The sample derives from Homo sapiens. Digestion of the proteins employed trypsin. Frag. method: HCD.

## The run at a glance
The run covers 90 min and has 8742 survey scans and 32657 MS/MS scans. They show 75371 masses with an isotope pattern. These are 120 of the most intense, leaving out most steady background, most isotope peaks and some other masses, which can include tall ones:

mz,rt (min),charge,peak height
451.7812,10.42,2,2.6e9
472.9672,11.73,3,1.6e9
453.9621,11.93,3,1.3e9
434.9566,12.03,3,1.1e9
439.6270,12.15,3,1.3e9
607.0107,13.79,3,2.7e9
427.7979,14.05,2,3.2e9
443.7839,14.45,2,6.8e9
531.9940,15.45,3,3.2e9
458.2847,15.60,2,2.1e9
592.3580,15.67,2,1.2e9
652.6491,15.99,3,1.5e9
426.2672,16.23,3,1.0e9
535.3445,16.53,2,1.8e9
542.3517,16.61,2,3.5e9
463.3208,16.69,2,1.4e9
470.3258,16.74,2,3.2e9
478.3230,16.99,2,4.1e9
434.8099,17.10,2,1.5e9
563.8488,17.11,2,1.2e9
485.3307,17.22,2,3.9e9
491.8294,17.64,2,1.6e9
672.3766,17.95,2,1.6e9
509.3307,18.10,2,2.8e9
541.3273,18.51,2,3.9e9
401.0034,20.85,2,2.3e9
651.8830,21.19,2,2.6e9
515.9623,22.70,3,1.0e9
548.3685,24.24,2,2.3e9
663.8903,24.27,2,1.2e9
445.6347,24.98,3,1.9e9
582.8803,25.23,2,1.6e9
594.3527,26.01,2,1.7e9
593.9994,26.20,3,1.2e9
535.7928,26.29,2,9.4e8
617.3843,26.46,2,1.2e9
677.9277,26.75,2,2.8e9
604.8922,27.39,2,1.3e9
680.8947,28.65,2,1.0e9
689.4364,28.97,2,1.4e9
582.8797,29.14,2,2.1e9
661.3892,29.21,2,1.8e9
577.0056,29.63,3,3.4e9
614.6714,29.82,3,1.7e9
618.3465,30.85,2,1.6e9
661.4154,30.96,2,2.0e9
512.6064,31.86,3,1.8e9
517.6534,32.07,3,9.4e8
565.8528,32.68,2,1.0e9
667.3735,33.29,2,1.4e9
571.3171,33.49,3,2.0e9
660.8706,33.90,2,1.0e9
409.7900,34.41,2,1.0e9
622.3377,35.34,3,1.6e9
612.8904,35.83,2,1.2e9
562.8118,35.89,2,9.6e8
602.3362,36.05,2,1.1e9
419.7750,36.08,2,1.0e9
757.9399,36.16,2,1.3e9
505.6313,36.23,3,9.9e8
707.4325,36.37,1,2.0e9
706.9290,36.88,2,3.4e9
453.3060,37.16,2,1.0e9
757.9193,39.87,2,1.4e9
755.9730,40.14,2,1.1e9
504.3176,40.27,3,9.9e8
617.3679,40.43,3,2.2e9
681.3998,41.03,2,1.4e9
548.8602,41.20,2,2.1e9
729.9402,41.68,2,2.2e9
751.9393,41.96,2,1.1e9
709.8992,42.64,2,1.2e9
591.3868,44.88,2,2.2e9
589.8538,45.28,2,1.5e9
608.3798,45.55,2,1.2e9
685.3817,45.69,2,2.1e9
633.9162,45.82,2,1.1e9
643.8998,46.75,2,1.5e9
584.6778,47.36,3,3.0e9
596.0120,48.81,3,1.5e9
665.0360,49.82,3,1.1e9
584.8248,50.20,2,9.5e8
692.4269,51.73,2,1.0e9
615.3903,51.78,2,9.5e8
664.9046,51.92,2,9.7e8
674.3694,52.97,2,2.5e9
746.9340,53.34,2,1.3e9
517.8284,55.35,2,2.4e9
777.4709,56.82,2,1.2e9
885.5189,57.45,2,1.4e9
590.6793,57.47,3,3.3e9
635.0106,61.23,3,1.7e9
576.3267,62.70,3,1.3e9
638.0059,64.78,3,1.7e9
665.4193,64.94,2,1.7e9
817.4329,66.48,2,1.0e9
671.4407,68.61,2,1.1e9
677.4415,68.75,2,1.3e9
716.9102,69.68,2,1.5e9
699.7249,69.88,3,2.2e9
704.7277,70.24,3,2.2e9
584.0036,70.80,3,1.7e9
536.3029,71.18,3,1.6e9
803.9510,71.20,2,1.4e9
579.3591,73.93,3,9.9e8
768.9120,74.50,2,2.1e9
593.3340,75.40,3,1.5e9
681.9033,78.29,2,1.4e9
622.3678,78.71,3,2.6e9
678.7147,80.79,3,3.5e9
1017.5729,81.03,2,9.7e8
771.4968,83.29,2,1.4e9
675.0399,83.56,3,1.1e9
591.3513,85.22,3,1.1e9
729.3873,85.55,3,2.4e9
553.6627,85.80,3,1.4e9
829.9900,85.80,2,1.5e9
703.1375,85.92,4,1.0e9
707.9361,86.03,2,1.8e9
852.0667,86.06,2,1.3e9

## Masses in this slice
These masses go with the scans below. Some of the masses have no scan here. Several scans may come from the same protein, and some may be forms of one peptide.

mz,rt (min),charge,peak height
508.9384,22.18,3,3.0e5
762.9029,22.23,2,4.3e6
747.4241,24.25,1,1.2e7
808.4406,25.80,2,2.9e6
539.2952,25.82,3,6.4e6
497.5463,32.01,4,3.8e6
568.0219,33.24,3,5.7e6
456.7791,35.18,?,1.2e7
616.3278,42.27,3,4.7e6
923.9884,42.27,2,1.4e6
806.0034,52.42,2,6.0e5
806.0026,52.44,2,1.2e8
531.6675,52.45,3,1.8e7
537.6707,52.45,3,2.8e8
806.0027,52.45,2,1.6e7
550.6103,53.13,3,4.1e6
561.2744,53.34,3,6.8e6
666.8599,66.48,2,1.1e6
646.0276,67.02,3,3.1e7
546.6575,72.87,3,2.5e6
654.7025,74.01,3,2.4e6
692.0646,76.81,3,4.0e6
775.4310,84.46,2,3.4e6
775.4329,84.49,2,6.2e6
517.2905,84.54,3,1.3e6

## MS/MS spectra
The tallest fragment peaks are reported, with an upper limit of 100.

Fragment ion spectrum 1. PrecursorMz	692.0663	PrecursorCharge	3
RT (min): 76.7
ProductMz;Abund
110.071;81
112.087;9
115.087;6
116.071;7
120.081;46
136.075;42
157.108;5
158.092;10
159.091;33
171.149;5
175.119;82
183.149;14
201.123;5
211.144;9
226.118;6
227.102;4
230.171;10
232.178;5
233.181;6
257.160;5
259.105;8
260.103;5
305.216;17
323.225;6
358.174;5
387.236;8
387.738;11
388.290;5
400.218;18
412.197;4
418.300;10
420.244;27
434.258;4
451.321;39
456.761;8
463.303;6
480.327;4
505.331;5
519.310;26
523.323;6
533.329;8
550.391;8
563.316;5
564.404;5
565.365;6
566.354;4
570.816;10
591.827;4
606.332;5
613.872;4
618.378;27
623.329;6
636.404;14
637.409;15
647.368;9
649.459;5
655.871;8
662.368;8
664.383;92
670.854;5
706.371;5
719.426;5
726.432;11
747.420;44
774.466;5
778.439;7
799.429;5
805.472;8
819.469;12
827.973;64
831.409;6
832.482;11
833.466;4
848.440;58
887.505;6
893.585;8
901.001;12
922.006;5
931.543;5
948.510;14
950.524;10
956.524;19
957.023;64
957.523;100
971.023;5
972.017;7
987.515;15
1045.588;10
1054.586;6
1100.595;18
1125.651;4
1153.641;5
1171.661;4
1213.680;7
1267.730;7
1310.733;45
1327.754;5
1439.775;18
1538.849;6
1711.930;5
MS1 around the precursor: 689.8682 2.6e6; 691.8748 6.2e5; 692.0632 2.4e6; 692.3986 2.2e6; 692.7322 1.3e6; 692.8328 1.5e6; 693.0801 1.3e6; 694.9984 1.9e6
Marked peaks: 175.119 y(1) | 623.329 y(4) | 848.440 y(6) | 1327.754 y(10) | 664.383 y(10)^2+ | 778.439 y(12)^2+ | 827.973 y(13)^2+ | 420.244 b(1) | 519.310 b(2) | 618.378 b(3) | 747.420 b(4) | 613.872 b(8)^2+ | 726.432 b(10)^2+ | 819.469 b(11)^2+ | 901.001 b(12)^2+ | 157.108 y(1)-H2O | 158.092 y(1)-NH3 | 257.160 y(2)-NH3 | 831.409 y(6)-NH3 | 987.515 y(7)-NH3 | 1100.595 y(8)-NH3 | 1213.680 y(9)-NH3 | 1310.733 y(10)-NH3 | 655.871 y(10)-NH3^2+ | 1439.775 y(11)-NH3 | 1538.849 y(12)-NH3 | 719.426 a(4) | 183.149 int. PL-CO | 211.144 int. PL | 226.118 int. PQ | 227.102 int. EP | 412.197 int. PQW | 480.327 int. PLLR | 112.087 immonium R-NH3 | 136.075 immonium Y | 159.091 immonium W | 305.216 whole tag
Sequence: [+304.2071]-DVVEPLLRPQWYVR
Estimated confidence: secure, 99%
From: Valine--tRNA ligase (VARS1, P26640)

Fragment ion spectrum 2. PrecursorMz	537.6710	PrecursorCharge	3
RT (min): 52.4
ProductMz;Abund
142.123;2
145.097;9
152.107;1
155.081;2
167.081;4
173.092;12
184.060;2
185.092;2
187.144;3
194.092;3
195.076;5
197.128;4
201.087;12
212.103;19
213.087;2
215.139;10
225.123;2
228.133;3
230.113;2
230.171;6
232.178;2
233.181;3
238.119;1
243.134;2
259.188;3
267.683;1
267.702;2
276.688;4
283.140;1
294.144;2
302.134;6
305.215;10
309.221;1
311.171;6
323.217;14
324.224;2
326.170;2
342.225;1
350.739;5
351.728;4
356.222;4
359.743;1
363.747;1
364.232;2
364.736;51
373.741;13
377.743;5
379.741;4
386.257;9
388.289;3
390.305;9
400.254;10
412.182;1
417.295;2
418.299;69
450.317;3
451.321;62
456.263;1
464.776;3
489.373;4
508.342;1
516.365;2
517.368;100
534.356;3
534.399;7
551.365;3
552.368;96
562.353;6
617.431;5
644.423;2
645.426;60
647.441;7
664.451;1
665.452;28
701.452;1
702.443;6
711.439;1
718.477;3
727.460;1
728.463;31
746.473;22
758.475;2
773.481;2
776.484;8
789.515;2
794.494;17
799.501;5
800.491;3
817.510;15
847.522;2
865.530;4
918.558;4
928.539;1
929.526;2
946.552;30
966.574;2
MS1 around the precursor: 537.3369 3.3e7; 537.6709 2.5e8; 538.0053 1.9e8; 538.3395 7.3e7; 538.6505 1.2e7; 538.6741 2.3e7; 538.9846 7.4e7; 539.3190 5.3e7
Marked peaks: 451.321 y(1) | 552.368 y(2) | 276.688 y(2)^2+ | 665.452 y(3) | 794.494 y(4) | 865.530 y(5) | 966.574 y(6) | 418.299 b(1) | 517.368 b(2) | 645.426 b(3) | 746.473 b(4) | 817.510 b(5) | 946.552 b(6) | 534.356 y(2)-H2O | 267.683 y(2)-H2O^2+ | 647.441 y(3)-H2O | 324.224 y(3)-H2O^2+ | 776.484 y(4)-H2O | 847.522 y(5)-H2O | 728.463 b(4)-H2O | 799.501 b(5)-H2O | 800.491 b(5)-NH3 | 928.539 b(6)-H2O | 929.526 b(6)-NH3 | 390.305 a(1) | 489.373 a(2) | 617.431 a(3) | 718.477 a(4) | 789.515 a(5) | 918.558 a(6) | 145.097 int. TA-CO | 155.081 int. TA-H2O | 173.092 int. TA | 187.144 int. LT-CO | 197.128 int. LT-H2O | 201.087 int. AE | 212.103 int. QT-H2O | 215.139 int. LT | 225.123 int. EL-H2O | 228.133 int. VQ | 230.113 int. QT | 243.134 int. EL | 302.134 int. TAE | 305.215 whole tag
Sequence: [+304.2071]-LVQTAELTK[+304.2071]
Estimated confidence: secure, 99%
From: Glia maturation factor beta (GMFB, P60983) (or a close relative)

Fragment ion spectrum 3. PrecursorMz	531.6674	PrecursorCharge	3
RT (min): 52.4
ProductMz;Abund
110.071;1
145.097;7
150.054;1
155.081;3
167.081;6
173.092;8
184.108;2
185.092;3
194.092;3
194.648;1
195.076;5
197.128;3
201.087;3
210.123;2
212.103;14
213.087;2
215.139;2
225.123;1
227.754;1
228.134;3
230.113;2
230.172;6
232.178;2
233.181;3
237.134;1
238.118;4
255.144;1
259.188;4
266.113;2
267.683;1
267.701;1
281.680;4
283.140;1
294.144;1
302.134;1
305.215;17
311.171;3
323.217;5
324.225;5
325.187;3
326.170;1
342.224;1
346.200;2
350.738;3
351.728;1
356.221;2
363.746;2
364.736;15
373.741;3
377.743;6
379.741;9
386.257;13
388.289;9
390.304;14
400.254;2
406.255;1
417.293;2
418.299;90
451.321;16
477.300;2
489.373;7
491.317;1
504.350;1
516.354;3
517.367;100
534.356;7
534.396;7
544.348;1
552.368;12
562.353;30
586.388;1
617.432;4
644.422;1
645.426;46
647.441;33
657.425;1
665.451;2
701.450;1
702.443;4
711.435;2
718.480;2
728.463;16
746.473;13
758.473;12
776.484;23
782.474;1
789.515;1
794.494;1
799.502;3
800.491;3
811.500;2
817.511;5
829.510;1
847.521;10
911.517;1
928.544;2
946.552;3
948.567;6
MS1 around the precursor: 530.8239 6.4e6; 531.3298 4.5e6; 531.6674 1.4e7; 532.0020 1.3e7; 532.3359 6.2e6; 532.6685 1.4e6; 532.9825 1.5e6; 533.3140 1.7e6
Relative to scan 2, this peptide measures about 18.01 Da lighter. Shared peaks include that scan's b(1), b(2), b(3), b(4), b(5), b(6) and y(1). Shifted by that mass, divided by the ion's charge: scan 2's y(2) to 534.356, y(2)^2+ to 267.683, y(3) to 647.441, y(4) to 776.484, y(5) to 847.521.
Marked peaks: 451.321 y(1) | 534.356 y(2) | 267.683 y(2)^2+ | 647.441 y(3) | 324.225 y(3)^2+ | 776.484 y(4) | 847.521 y(5) | 948.567 y(6) | 418.299 b(1) | 517.367 b(2) | 645.426 b(3) | 746.473 b(4) | 817.511 b(5) | 946.552 b(6) | 758.473 y(4)-H2O | 379.741 y(4)-H2O^2+ | 829.510 y(5)-H2O | 728.463 b(4)-H2O | 799.502 b(5)-H2O | 800.491 b(5)-NH3 | 928.544 b(6)-H2O | 390.304 a(1) | 489.373 a(2) | 617.432 a(3) | 718.480 a(4) | 789.515 a(5) | 145.097 int. TA-CO | 155.081 int. TA-H2O | 173.092 int. TA | 197.128 int. LT[-18.0106] | 201.087 int. AE | 212.103 int. QT-H2O | 228.134 int. VQ | 230.113 int. QT | 302.134 int. TAE | 326.170 int. ELT[-18.0106] | 305.215 whole tag
Sequence: [+304.2071]-LVQTAELT[-18.0106]K[+304.2071]
Estimated confidence: favoured, 80%
Runners-up: [+304.2071]-LVQTAE[-18.0106]LTK[+304.2071] (outside chance, 5%); none of these (outside chance, 15%)
From: Glia maturation factor beta (GMFB, P60983) (or a close relative)

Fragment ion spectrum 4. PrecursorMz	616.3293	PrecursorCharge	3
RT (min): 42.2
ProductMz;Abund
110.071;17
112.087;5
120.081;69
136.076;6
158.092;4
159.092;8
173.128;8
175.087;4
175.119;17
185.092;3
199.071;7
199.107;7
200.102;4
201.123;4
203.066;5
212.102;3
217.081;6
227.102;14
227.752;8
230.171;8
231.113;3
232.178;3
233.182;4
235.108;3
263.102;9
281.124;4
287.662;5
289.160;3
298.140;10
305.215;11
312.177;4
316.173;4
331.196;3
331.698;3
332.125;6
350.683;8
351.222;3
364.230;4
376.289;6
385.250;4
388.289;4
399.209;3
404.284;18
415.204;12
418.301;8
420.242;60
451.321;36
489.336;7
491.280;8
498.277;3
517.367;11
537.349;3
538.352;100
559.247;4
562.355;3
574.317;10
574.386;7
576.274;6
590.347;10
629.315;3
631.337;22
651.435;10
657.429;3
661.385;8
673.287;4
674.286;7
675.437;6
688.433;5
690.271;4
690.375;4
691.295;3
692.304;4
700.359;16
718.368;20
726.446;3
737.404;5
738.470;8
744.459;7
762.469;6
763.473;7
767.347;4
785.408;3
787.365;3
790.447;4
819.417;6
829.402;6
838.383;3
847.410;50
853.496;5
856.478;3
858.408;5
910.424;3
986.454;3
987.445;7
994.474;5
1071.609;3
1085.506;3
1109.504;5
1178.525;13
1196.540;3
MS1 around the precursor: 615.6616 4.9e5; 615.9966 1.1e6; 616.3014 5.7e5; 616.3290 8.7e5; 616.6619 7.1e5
Marked peaks: 451.321 y(1) | 538.352 y(2) | 651.435 y(3) | 738.470 y(4) | 853.496 y(5) | 420.242 b(1) | 574.317 b(3) | 631.337 b(4) | 718.368 b(5) | 847.410 b(6) | 994.474 b(7) | 1109.504 b(8) | 1196.540 b(9) | 700.359 b(5)-H2O | 829.402 b(6)-H2O | 1178.525 b(9)-H2O | 690.375 a(5) | 819.417 a(6) | 173.128 int. SI-CO | 199.071 int. SE-H2O | 201.123 int. SI | 203.066 int. DS | 212.102 int. PGG | 217.081 int. SE | 235.108 int. FD-CO | 263.102 int. FD | 120.081 immonium F | 305.215 whole tag
Sequence: [+304.2071]-DPGGSEFDSISK[+304.2071]
Estimated confidence: secure, 99%
From: Protein ILRUN (ILRUN, Q9H6K1)
Likely interfering peptide: [+304.2071]-GEVAQM[+15.9949]AAYYEHR (3+, m/z 615.63): 175.119 y(1) | 312.177 y(2) | 491.280 b(2) | 590.347 b(3) | 661.385 b(4) | 767.347 y(5) | 838.383 y(6)

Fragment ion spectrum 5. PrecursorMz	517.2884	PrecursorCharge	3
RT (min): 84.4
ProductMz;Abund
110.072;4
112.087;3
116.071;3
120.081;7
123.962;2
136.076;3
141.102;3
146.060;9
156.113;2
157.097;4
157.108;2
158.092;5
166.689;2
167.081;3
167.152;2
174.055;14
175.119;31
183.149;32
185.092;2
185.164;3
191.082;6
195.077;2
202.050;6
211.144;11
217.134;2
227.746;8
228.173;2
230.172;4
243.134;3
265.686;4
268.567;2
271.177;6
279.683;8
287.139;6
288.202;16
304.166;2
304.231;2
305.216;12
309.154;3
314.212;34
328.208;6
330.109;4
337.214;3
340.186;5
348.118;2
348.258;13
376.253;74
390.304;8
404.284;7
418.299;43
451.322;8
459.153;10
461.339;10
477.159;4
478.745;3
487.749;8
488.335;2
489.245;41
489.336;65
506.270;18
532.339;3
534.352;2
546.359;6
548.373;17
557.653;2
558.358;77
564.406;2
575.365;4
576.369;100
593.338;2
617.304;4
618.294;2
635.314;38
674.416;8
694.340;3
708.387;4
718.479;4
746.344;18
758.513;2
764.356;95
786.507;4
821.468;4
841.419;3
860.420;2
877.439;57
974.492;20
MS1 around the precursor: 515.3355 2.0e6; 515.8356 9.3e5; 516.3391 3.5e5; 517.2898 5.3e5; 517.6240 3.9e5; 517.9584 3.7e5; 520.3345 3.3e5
Marked peaks: 175.119 y(1) | 288.202 y(2) | 506.270 y(3) | 635.314 y(4) | 764.356 y(5) | 877.439 y(6) | 974.492 y(7) | 487.749 y(7)^2+ | 376.253 b(1) | 489.336 b(2) | 576.369 b(3) | 786.507 b(5) | 157.108 y(1)-H2O | 158.092 y(1)-NH3 | 271.177 y(2)-NH3 | 489.245 y(3)-NH3 | 617.304 y(4)-H2O | 309.154 y(4)-H2O^2+ | 746.344 y(5)-H2O | 860.420 y(6)-NH3 | 478.745 y(7)-H2O^2+ | 558.358 b(3)-H2O | 348.258 a(1) | 461.339 a(2) | 548.373 a(3) | 758.513 a(5) | 157.097 int. SP-CO | 167.081 int. SP-H2O | 183.149 int. PL-CO | 185.092 int. SP | 211.144 int. PL | 243.134 int. LE | 330.109 int. EW[+31.9898]-H2O | 340.186 int. PLE | 348.118 int. EW[+31.9898] | 459.153 int. EEW[+31.9898]-H2O | 477.159 int. EEW[+31.9898] | 112.087 immonium R-NH3 | 305.216 whole tag
Sequence: [+304.2071]-ALSPLEEW[+31.9898]LR
Estimated confidence: probable, 90%
From: Valine--tRNA ligase (VARS1, P26640)

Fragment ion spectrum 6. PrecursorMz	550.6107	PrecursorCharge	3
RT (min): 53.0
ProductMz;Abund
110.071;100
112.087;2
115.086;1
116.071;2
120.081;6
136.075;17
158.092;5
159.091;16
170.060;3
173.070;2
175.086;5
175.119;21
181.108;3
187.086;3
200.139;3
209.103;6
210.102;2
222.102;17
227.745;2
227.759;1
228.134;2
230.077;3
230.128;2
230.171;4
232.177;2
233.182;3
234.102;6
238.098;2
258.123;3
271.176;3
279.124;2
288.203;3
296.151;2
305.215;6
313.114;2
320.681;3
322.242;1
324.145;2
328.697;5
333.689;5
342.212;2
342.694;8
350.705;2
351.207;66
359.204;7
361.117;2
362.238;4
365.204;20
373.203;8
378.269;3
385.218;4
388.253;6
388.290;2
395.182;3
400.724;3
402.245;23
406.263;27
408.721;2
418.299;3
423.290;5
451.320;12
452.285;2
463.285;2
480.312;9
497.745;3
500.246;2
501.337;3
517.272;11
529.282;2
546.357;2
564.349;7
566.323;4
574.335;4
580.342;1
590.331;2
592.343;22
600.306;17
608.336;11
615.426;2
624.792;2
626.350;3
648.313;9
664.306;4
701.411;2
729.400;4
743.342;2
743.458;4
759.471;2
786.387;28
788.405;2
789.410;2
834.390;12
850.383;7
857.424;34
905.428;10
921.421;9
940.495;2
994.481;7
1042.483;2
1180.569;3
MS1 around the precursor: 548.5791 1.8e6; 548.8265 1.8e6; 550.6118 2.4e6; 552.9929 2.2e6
Marked peaks: 175.119 y(1) | 288.203 y(2) | 402.245 y(3) | 517.272 y(4) | 664.306 y(5) | 850.383 y(6) | 921.421 y(7) | 406.263 b(1) | 592.343 b(2) | 729.400 b(3) | 365.204 b(3)^2+ | 400.724 b(4)^2+ | 624.792 b(7)^2+ | 158.092 y(1)-NH3 | 271.176 y(2)-NH3 | 385.218 y(3)-NH3 | 500.246 y(4)-NH3 | 600.306 y(5)-CH4SO | 324.145 y(5)-NH3^2+ | 786.387 y(6)-CH4SO | 857.424 y(7)-CH4SO | 994.481 y(8)-CH4SO | 1180.569 y(9)-CH4SO | 574.335 b(2)-H2O | 378.269 a(1) | 564.349 a(2) | 701.411 a(3) | 181.108 int. HA-CO | 200.139 int. NI-CO | 209.103 int. HA | 228.134 int. NI | 230.077 int. DN | 230.128 int. AW-CO | 258.123 int. AW | 395.182 int. WHA | 110.071 immonium H | 112.087 immonium R-NH3 | 159.091 immonium W | 305.215 whole tag
Sequence: [+304.2071]-TWHAWM[+15.9949]DNIR
Estimated confidence: secure, 98%
From: Valine--tRNA ligase (VARS1, P26640)

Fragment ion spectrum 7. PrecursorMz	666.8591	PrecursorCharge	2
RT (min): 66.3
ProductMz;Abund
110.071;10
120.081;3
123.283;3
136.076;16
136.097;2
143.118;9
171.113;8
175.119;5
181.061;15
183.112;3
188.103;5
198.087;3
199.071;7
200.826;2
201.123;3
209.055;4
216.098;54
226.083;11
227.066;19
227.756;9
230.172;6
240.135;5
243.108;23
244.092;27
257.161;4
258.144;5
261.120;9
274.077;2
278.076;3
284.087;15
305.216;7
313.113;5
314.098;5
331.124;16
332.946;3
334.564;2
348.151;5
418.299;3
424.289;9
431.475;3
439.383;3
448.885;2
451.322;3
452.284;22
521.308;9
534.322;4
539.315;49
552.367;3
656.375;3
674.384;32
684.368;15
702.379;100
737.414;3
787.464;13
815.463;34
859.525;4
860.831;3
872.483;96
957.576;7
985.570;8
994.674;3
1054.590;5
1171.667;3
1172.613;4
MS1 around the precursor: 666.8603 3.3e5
Marked peaks: 261.120 y(2) | 348.151 y(3) | 452.284 b(1) | 539.315 b(2) | 702.379 b(3) | 815.463 b(4) | 872.483 b(5) | 985.570 b(6) | 243.108 y(2)-H2O | 244.092 y(2)-NH3 | 331.124 y(3)-NH3 | 521.308 b(2)-H2O | 684.368 b(3)-H2O | 1054.590 b(7)-H2O | 424.289 a(1) | 674.384 a(3) | 787.464 a(4) | 957.576 a(6) | 143.118 int. IG-CO | 171.113 int. IG | 183.112 int. LS-H2O | 188.103 int. SQ-CO | 198.087 int. SQ-H2O | 201.123 int. LS | 216.098 int. SQ | 240.135 int. GLS-H2O | 258.144 int. GLS | 120.081 immonium F | 136.076 immonium Y | 305.216 whole tag
Sequence: [+304.2071]-FSYIGLSQN
Estimated confidence: secure, 99%
From: Ran-binding protein 9 (RANBP9, Q96S59)

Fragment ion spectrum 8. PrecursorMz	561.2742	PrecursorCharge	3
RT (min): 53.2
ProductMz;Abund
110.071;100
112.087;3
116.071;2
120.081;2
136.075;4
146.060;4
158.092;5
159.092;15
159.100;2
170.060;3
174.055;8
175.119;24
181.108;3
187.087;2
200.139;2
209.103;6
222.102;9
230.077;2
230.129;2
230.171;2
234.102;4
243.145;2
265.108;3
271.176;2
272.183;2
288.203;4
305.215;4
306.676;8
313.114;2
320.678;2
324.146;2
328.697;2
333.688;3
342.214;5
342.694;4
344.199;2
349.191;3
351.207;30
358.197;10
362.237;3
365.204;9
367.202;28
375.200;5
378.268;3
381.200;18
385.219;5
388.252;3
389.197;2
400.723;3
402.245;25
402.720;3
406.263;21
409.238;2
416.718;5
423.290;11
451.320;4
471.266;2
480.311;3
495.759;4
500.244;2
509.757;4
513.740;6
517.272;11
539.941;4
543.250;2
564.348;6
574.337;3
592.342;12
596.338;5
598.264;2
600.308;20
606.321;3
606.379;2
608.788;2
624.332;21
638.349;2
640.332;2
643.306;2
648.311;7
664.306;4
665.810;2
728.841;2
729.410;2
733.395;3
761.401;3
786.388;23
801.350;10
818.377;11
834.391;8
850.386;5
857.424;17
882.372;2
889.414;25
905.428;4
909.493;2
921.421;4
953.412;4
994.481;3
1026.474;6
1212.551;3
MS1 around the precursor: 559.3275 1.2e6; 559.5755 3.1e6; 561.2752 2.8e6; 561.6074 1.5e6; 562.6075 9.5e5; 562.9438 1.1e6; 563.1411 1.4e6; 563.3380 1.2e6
Compared with scan 6, this peptide measures about 31.99 Da heavier. Recurring here: that scan's b(1), y(1), y(2), y(3), y(4), y(5), y(6) and y(7). Shifted by that mass, divided by the ion's charge: scan 6's b(2) to 624.332, b(3) to 761.401, b(3)^2+ to 381.200, b(4)^2+ to 416.718.
Marked peaks: 175.119 y(1) | 288.203 y(2) | 402.245 y(3) | 517.272 y(4) | 664.306 y(5) | 850.386 y(6) | 921.421 y(7) | 406.263 b(1) | 624.332 b(2) | 761.401 b(3) | 381.200 b(3)^2+ | 416.718 b(4)^2+ | 509.757 b(5)^2+ | 158.092 y(1)-NH3 | 271.176 y(2)-NH3 | 385.219 y(3)-NH3 | 500.244 y(4)-NH3 | 600.308 y(5)-CH4SO | 324.146 y(5)-NH3^2+ | 786.388 y(6)-CH4SO | 857.424 y(7)-CH4SO | 994.481 y(8)-CH4SO | 1212.551 y(9)-CH4SO | 606.321 b(2)-H2O | 378.268 a(1) | 596.338 a(2) | 733.395 a(3) | 539.941 precursor-CH4SO^3+ | 181.108 int. HA-CO | 209.103 int. HA | 230.077 int. DN | 110.071 immonium H | 112.087 immonium R-NH3 | 159.092 immonium W | 305.215 whole tag
Sequence: [+304.2071]-TW[+31.9898]HAWM[+15.9949]DNIR
Estimated confidence: probable, 85%
Runners-up: none of these (outside chance, 15%)
From: Valine--tRNA ligase (VARS1, P26640)

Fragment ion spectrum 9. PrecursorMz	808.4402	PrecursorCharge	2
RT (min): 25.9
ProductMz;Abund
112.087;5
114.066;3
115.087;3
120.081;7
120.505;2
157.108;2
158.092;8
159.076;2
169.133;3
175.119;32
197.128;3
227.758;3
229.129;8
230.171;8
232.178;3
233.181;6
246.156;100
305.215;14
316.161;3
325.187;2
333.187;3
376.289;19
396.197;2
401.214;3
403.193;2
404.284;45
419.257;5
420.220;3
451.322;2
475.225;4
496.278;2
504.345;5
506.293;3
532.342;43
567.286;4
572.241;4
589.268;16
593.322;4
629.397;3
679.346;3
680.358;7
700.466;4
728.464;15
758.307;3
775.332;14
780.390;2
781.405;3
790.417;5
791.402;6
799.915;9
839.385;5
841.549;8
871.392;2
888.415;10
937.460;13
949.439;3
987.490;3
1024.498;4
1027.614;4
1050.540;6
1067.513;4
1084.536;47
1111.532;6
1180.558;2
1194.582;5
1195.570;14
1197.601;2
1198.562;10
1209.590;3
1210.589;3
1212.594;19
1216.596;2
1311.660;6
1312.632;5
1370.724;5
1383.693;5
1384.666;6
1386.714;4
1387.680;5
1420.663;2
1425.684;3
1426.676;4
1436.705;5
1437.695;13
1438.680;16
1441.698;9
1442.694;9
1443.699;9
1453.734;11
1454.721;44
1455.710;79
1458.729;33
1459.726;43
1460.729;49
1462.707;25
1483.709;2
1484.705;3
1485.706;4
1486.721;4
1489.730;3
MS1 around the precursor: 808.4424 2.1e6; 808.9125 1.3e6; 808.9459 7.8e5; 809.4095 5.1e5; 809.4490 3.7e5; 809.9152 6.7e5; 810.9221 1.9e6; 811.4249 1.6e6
Marked peaks: 175.119 y(1) | 246.156 y(2) | 475.225 y(5) | 589.268 y(6) | 775.332 y(8) | 888.415 y(9) | 987.490 y(10) | 1084.536 y(11) | 1212.594 y(12) | 404.284 b(1) | 532.342 b(2) | 629.397 b(3) | 728.464 b(4) | 841.549 b(5) | 1027.614 b(7) | 1370.724 b(11) | 157.108 y(1)-H2O | 158.092 y(1)-NH3 | 229.129 y(2)-NH3 | 572.241 y(6)-NH3 | 758.307 y(8)-NH3 | 871.392 y(9)-NH3 | 1067.513 y(11)-NH3 | 1194.582 y(12)-H2O | 1195.570 y(12)-NH3 | 376.289 a(1) | 504.345 a(2) | 700.466 a(4) | 799.915 precursor-NH3^2+ | 169.133 int. PV-CO | 197.128 int. PV | 325.187 int. QPV | 496.278 int. PVIGE | 112.087 immonium R-NH3 | 305.215 whole tag
Sequence: [+304.2071]-VQPVIGENGGDAR
Estimated confidence: secure, 99%
From: Oxysterol-binding protein 1 (OSBP, P22059)
Likely interfering peptide: [+304.2071]-NSSSEQLFSSAR (2+, m/z 808.91): 333.187 y(3) | 420.220 y(4) | 506.293 b(2) | 567.286 y(5) | 593.322 b(3) | 680.358 b(4) | 937.460 b(6) | 1050.540 b(7) | 1111.532 y(10) | 1197.601 b(8) | 1198.562 y(11)

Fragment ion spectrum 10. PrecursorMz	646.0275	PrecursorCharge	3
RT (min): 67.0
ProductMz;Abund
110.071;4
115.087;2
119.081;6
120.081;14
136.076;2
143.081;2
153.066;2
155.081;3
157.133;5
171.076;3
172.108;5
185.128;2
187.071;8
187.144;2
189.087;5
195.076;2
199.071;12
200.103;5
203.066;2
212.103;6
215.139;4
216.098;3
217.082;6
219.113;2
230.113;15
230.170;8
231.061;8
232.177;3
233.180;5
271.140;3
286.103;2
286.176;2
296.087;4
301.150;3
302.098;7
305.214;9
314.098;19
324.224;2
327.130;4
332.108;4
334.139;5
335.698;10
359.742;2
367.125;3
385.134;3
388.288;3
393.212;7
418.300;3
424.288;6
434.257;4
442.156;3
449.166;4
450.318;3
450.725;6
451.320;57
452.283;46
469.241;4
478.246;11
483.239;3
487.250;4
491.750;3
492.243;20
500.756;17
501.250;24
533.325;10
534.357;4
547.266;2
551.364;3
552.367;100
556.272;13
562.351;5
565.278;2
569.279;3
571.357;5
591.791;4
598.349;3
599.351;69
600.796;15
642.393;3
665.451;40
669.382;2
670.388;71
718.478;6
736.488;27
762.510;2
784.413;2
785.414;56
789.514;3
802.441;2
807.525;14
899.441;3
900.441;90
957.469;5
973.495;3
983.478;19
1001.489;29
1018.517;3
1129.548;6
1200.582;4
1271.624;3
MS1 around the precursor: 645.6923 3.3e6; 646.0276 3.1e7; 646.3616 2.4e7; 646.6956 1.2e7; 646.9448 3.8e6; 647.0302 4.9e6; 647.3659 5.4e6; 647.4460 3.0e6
Marked peaks: 451.320 y(1) | 552.367 y(2) | 665.451 y(3) | 736.488 y(4) | 807.525 y(5) | 452.283 b(1) | 599.351 b(2) | 670.388 b(3) | 785.414 b(4) | 900.441 b(5) | 1001.489 b(6) | 1129.548 b(7) | 1200.582 b(8) | 1271.624 b(9) | 534.357 y(2)-H2O | 324.224 y(3)-H2O^2+ | 718.478 y(4)-H2O | 359.742 y(4)-H2O^2+ | 789.514 y(5)-H2O | 983.478 b(6)-H2O | 424.288 a(1) | 571.357 a(2) | 642.393 a(3) | 973.495 a(6) | 115.087 int. AA-CO | 143.081 int. AA | 157.133 int. AL-CO | 172.108 int. QA-CO | 185.128 int. AL | 187.071 int. AD | 187.144 int. LT-CO | 189.087 int. DT-CO | 199.071 int. DT-H2O | 200.103 int. QA | 203.066 int. DD-CO | 212.103 int. TQ-H2O | 215.139 int. LT | 217.082 int. DT | 219.113 int. FA | 230.113 int. TQ | 231.061 int. DD | 271.140 int. QAA | 286.176 int. ALT | 301.150 int. TQA | 302.098 int. ADD | 314.098 int. DDT-H2O | 332.108 int. DDT | 334.139 int. FAD | 449.166 int. FADD | 120.081 immonium F | 305.214 whole tag
Sequence: [+304.2071]-FFADDTQAALTK[+304.2071]
Estimated confidence: secure, 99%
From: E3 UFM1-protein ligase 1 (UFL1, O94874)

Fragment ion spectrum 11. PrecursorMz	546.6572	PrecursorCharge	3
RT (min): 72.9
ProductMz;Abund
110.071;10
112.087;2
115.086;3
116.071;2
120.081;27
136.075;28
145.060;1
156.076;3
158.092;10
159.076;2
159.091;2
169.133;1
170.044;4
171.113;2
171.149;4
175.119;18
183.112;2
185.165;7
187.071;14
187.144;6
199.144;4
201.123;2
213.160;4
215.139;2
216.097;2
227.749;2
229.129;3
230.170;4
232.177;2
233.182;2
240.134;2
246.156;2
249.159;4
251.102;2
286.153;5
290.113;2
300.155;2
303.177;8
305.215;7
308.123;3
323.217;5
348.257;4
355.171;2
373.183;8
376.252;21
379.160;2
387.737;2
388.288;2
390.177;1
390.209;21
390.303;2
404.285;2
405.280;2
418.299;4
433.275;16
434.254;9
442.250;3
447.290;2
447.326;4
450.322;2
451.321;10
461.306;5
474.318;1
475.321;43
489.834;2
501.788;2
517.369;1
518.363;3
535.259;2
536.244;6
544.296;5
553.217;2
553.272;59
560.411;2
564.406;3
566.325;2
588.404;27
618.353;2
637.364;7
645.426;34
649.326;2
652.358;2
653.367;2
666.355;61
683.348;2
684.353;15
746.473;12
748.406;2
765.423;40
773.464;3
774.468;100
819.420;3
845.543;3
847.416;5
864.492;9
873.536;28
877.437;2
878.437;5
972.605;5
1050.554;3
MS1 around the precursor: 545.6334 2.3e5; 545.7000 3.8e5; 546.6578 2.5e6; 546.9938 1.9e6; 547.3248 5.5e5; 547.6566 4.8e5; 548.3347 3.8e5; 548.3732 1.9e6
Marked peaks: 175.119 y(1) | 246.156 y(2) | 303.177 y(3) | 390.209 y(4) | 553.272 y(5) | 666.355 y(6) | 765.423 y(7) | 864.492 y(8) | 1050.554 y(10) | 376.252 b(1) | 475.321 b(2) | 588.404 b(3) | 645.426 b(4) | 774.468 b(5) | 873.536 b(6) | 972.605 b(7) | 158.092 y(1)-NH3 | 229.129 y(2)-NH3 | 286.153 y(3)-NH3 | 373.183 y(4)-NH3 | 535.259 y(5)-H2O | 536.244 y(5)-NH3 | 649.326 y(6)-NH3 | 348.257 a(1) | 447.326 a(2) | 560.411 a(3) | 746.473 a(5) | 845.543 a(6) | 145.060 int. SG | 159.076 int. GE-CO | 171.113 int. LG | 171.149 int. VV-CO | 185.165 int. VL-CO | 187.071 int. GE | 199.144 int. VV | 213.160 int. VL | 216.097 int. SGA | 251.102 int. YS | 290.113 int. YSG-H2O | 300.155 int. LGE | 308.123 int. YSG | 379.160 int. YSGA | 112.087 immonium R-NH3 | 136.075 immonium Y | 305.215 whole tag
Sequence: [+304.2071]-AVLGEVVLYSGAR
Estimated confidence: secure, 99%
From: Valine--tRNA ligase (VARS1, P26640)

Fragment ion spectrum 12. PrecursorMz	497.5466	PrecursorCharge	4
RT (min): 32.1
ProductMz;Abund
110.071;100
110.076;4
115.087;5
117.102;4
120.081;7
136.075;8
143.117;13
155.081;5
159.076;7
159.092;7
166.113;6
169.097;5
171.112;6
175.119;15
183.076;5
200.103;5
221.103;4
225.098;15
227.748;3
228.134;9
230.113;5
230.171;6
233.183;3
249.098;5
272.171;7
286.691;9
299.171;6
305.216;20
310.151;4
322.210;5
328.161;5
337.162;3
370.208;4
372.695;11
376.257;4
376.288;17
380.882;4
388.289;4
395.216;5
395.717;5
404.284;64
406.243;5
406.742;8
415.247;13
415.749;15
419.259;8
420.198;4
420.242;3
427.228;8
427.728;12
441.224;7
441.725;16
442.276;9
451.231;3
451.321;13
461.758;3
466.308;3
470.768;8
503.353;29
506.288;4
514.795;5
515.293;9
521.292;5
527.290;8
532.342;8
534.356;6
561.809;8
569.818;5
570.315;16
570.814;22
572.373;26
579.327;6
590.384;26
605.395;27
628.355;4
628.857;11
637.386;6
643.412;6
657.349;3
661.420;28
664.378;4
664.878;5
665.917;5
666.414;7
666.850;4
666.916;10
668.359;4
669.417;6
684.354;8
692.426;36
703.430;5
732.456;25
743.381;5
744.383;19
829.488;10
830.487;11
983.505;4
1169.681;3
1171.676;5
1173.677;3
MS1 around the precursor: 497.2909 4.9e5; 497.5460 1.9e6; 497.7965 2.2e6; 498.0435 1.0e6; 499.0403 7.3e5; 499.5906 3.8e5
Marked peaks: 451.321 y(1) | 534.356 y(2) | 605.395 y(3) | 692.426 y(4) | 829.488 y(5) | 415.247 y(5)^2+ | 514.795 y(7)^2+ | 628.355 y(9)^2+ | 404.284 b(1) | 503.353 b(2) | 590.384 b(3) | 661.420 b(4) | 732.456 b(5) | 406.243 y(5)-H2O^2+ | 470.768 y(6)-NH3^2+ | 506.288 y(7)-NH3^2+ | 569.818 y(8)-H2O^2+ | 570.315 y(8)-NH3^2+ | 572.373 b(3)-H2O | 643.412 b(4)-H2O | 376.288 a(1) | 143.117 int. AV-CO | 155.081 int. AT[-18.0106] | 159.076 int. SA | 171.112 int. AV | 200.103 int. QA | 225.098 int. HS | 228.134 int. VQ | 230.113 int. SAA | 299.171 int. AVQ | 328.161 int. QAQ | 337.162 int. AQH | 370.208 int. AAVQ | 427.228 int. VQAQ | 110.071 immonium H | 305.216 whole tag | 570.814 y(8)-NH3^2+ iso1
Sequence: [+304.2071]-VVSAAVQAQHSAT[-18.0106]K[+304.2071]
Estimated confidence: probable, 90%
From: Rab3 GTPase-activating protein non-catalytic subunit (RAB3GAP2, Q9H2M9)

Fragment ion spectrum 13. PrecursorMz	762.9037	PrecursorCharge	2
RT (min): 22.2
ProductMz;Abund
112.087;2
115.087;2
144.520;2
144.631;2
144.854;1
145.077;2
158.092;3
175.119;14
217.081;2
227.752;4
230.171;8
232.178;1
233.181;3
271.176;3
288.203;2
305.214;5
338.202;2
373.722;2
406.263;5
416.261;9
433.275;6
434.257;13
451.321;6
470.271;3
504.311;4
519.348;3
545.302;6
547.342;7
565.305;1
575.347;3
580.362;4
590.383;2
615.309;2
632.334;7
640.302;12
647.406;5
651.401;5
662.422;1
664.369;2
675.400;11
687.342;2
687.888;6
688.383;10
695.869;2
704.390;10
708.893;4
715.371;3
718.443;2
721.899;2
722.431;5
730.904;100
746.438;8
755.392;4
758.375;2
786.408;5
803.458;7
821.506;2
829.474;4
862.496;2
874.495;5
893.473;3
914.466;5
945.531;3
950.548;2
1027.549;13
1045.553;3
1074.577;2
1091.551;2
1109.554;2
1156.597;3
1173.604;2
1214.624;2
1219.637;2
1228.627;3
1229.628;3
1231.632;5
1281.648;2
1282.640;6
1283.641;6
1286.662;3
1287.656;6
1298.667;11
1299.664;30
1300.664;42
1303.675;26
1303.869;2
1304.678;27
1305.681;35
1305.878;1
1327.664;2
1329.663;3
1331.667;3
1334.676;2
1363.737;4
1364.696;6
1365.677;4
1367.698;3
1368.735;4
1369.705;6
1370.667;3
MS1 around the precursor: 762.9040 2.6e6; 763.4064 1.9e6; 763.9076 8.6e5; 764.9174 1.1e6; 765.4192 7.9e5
Marked peaks: 175.119 y(1) | 288.203 y(2) | 416.261 y(3) | 545.302 y(4) | 632.334 y(5) | 1091.551 y(9) | 434.257 b(1) | 547.342 b(2) | 675.400 b(3) | 746.438 b(4) | 893.473 b(5) | 1109.554 b(7) | 158.092 y(1)-NH3 | 271.176 y(2)-NH3 | 615.309 y(5)-NH3 | 715.371 y(6)-CH4SO | 786.408 y(7)-CH4SO | 914.466 y(8)-CH4SO | 1027.549 y(9)-CH4SO | 829.474 b(5)-CH4SO | 1045.553 b(7)-CH4SO | 1173.604 b(8)-CH4SO | 406.263 a(1) | 519.348 a(2) | 647.406 a(3) | 718.443 a(4) | 730.904 precursor-CH4SO^2+ | 112.087 immonium R-NH3 | 305.214 whole tag
Sequence: [+304.2071]-ELQAM[+15.9949]SEQLR
Estimated confidence: secure, 99%
From: Ran-binding protein 9 (RANBP9, Q96S59)

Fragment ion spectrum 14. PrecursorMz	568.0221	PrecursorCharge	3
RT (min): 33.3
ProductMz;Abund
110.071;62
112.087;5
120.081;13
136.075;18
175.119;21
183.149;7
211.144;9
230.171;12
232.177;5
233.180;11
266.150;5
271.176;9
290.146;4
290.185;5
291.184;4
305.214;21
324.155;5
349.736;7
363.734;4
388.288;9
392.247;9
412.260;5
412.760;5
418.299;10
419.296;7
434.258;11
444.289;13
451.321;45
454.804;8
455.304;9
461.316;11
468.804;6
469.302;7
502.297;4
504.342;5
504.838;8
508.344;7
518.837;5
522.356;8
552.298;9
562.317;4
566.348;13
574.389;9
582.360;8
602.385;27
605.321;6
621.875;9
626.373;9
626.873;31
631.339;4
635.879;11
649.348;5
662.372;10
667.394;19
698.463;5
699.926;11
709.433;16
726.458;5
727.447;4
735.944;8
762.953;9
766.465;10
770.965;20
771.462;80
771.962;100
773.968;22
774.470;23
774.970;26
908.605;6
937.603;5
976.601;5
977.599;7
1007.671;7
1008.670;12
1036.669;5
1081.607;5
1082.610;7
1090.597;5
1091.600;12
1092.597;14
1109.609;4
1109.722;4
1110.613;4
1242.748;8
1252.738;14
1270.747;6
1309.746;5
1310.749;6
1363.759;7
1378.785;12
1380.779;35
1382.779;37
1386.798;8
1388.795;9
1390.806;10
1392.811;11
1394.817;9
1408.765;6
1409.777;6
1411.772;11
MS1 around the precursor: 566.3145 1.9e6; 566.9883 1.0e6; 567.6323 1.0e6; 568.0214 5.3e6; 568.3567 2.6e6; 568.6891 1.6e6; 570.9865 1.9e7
Marked peaks: 451.321 y(1) | 566.348 y(2) | 667.394 y(3) | 766.465 y(4) | 976.601 y(6) | 461.316 b(1) | 726.458 b(4) | 363.734 b(4)^2+ | 412.260 b(5)^2+ | 468.804 b(6)^2+ | 626.373 b(9)^2+ | 271.176 b(2)-NH3^2+ | 709.433 b(4)-NH3 | 698.463 a(4) | 112.087 immonium R-NH3 | 305.214 whole tag | 469.302 b(6)^2+ iso1
Sequence: [+304.2071]-RPPAPLVTDK[+304.2071]
Estimated confidence: probable, 90%
From: All-trans-retinol 13,14-reductase (RETSAT, Q6NUM9)

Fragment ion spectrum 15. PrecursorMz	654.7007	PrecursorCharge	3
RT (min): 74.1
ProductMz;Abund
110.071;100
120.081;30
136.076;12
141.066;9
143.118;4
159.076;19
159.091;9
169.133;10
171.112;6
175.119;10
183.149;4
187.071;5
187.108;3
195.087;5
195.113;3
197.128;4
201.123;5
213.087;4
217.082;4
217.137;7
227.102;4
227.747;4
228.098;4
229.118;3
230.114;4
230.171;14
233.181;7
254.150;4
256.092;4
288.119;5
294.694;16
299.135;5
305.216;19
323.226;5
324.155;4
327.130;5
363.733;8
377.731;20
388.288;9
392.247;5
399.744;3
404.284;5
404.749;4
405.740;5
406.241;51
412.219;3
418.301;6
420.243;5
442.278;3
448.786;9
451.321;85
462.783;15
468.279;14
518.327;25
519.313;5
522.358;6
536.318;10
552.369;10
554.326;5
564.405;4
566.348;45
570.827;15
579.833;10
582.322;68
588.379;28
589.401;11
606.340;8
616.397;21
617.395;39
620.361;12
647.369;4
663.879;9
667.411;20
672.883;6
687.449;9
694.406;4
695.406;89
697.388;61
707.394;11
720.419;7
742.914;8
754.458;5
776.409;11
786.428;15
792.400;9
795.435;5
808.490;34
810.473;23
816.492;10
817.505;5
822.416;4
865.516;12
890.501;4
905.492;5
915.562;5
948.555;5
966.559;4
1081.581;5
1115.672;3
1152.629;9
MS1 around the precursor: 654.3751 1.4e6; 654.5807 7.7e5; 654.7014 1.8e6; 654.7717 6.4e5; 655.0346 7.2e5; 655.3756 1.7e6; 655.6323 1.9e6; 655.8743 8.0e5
Marked peaks: 451.321 y(1) | 566.348 y(2) | 697.388 y(3) | 810.473 y(4) | 405.740 y(4)^2+ | 468.279 b(1) | 582.322 b(2) | 695.406 b(3) | 808.490 b(4) | 865.516 b(5) | 966.559 b(6) | 1081.581 b(7) | 1152.629 b(8) | 948.555 b(6)-H2O | 554.326 a(2) | 667.411 a(3) | 288.119 int. TN[+0.9840]A | 136.076 immonium Y | 305.216 whole tag
Sequence: [+304.2071]-YNILGTN[+0.9840]AIMDK[+304.2071]
Estimated confidence: secure, 99%
From: Heterogeneous nuclear ribonucleoprotein U-like protein 1 (HNRNPUL1, Q9BUJ2)

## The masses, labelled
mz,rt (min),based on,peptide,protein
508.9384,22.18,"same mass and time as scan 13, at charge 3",[+304.2071]-ELQAM[+15.9949]SEQLR,RANBP9
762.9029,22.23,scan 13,[+304.2071]-ELQAM[+15.9949]SEQLR,RANBP9
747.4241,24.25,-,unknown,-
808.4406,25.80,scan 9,[+304.2071]-VQPVIGENGGDAR,OSBP
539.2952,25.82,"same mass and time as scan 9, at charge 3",[+304.2071]-VQPVIGENGGDAR,OSBP
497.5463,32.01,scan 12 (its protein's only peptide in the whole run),[+304.2071]-VVSAAVQAQHSAT[-18.0106]K[+304.2071],RAB3GAP2 (rests on one peptide)
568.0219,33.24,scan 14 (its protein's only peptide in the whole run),[+304.2071]-RPPAPLVTDK[+304.2071],RETSAT (rests on one peptide)
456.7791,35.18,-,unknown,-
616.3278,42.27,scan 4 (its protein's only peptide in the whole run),[+304.2071]-DPGGSEFDSISK[+304.2071],ILRUN (rests on one peptide)
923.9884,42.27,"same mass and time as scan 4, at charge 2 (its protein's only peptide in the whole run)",[+304.2071]-DPGGSEFDSISK[+304.2071],ILRUN (rests on one peptide)
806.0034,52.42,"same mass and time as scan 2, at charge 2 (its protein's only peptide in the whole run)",[+304.2071]-LVQTAELTK[+304.2071],GMFB (or a close relative) (rests on one peptide)
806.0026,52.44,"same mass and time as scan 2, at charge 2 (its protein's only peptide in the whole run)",[+304.2071]-LVQTAELTK[+304.2071],GMFB (or a close relative) (rests on one peptide)
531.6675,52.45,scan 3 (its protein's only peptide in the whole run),[+304.2071]-LVQTAELT[-18.0106]K[+304.2071] (site uncertain),GMFB (or a close relative) (rests on one peptide)
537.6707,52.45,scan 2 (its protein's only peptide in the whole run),[+304.2071]-LVQTAELTK[+304.2071],GMFB (or a close relative) (rests on one peptide)
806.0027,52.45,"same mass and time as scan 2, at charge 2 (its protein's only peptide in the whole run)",[+304.2071]-LVQTAELTK[+304.2071],GMFB (or a close relative) (rests on one peptide)
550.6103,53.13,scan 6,[+304.2071]-TWHAWM[+15.9949]DNIR,VARS1
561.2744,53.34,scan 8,[+304.2071]-TW[+31.9898]HAWM[+15.9949]DNIR,VARS1
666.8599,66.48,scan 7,[+304.2071]-FSYIGLSQN,RANBP9
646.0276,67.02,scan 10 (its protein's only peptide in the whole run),[+304.2071]-FFADDTQAALTK[+304.2071],UFL1 (rests on one peptide)
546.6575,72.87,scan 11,[+304.2071]-AVLGEVVLYSGAR,VARS1
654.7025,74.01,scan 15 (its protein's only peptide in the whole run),[+304.2071]-YNILGTN[+0.9840]AIMDK[+304.2071],HNRNPUL1 (rests on one peptide)
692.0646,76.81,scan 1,[+304.2071]-DVVEPLLRPQWYVR,VARS1
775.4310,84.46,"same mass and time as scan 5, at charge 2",[+304.2071]-ALSPLEEW[+31.9898]LR,VARS1
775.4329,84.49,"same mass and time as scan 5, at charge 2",[+304.2071]-ALSPLEEW[+31.9898]LR,VARS1
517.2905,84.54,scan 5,[+304.2071]-ALSPLEEW[+31.9898]LR,VARS1

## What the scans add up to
- Scans 1, 5, 6, 8 and 11: 4 peptides of Valine--tRNA ligase (VARS1, P26640). These scans cover residues 138-147, 202-214, 668-681 and 708-717 of its 1264 residues.
- Scans 7 and 13: 2 peptides of Ran-binding protein 9 (RANBP9, Q96S59). These scans cover residues 175-183 and 626-635 of its 729 residues.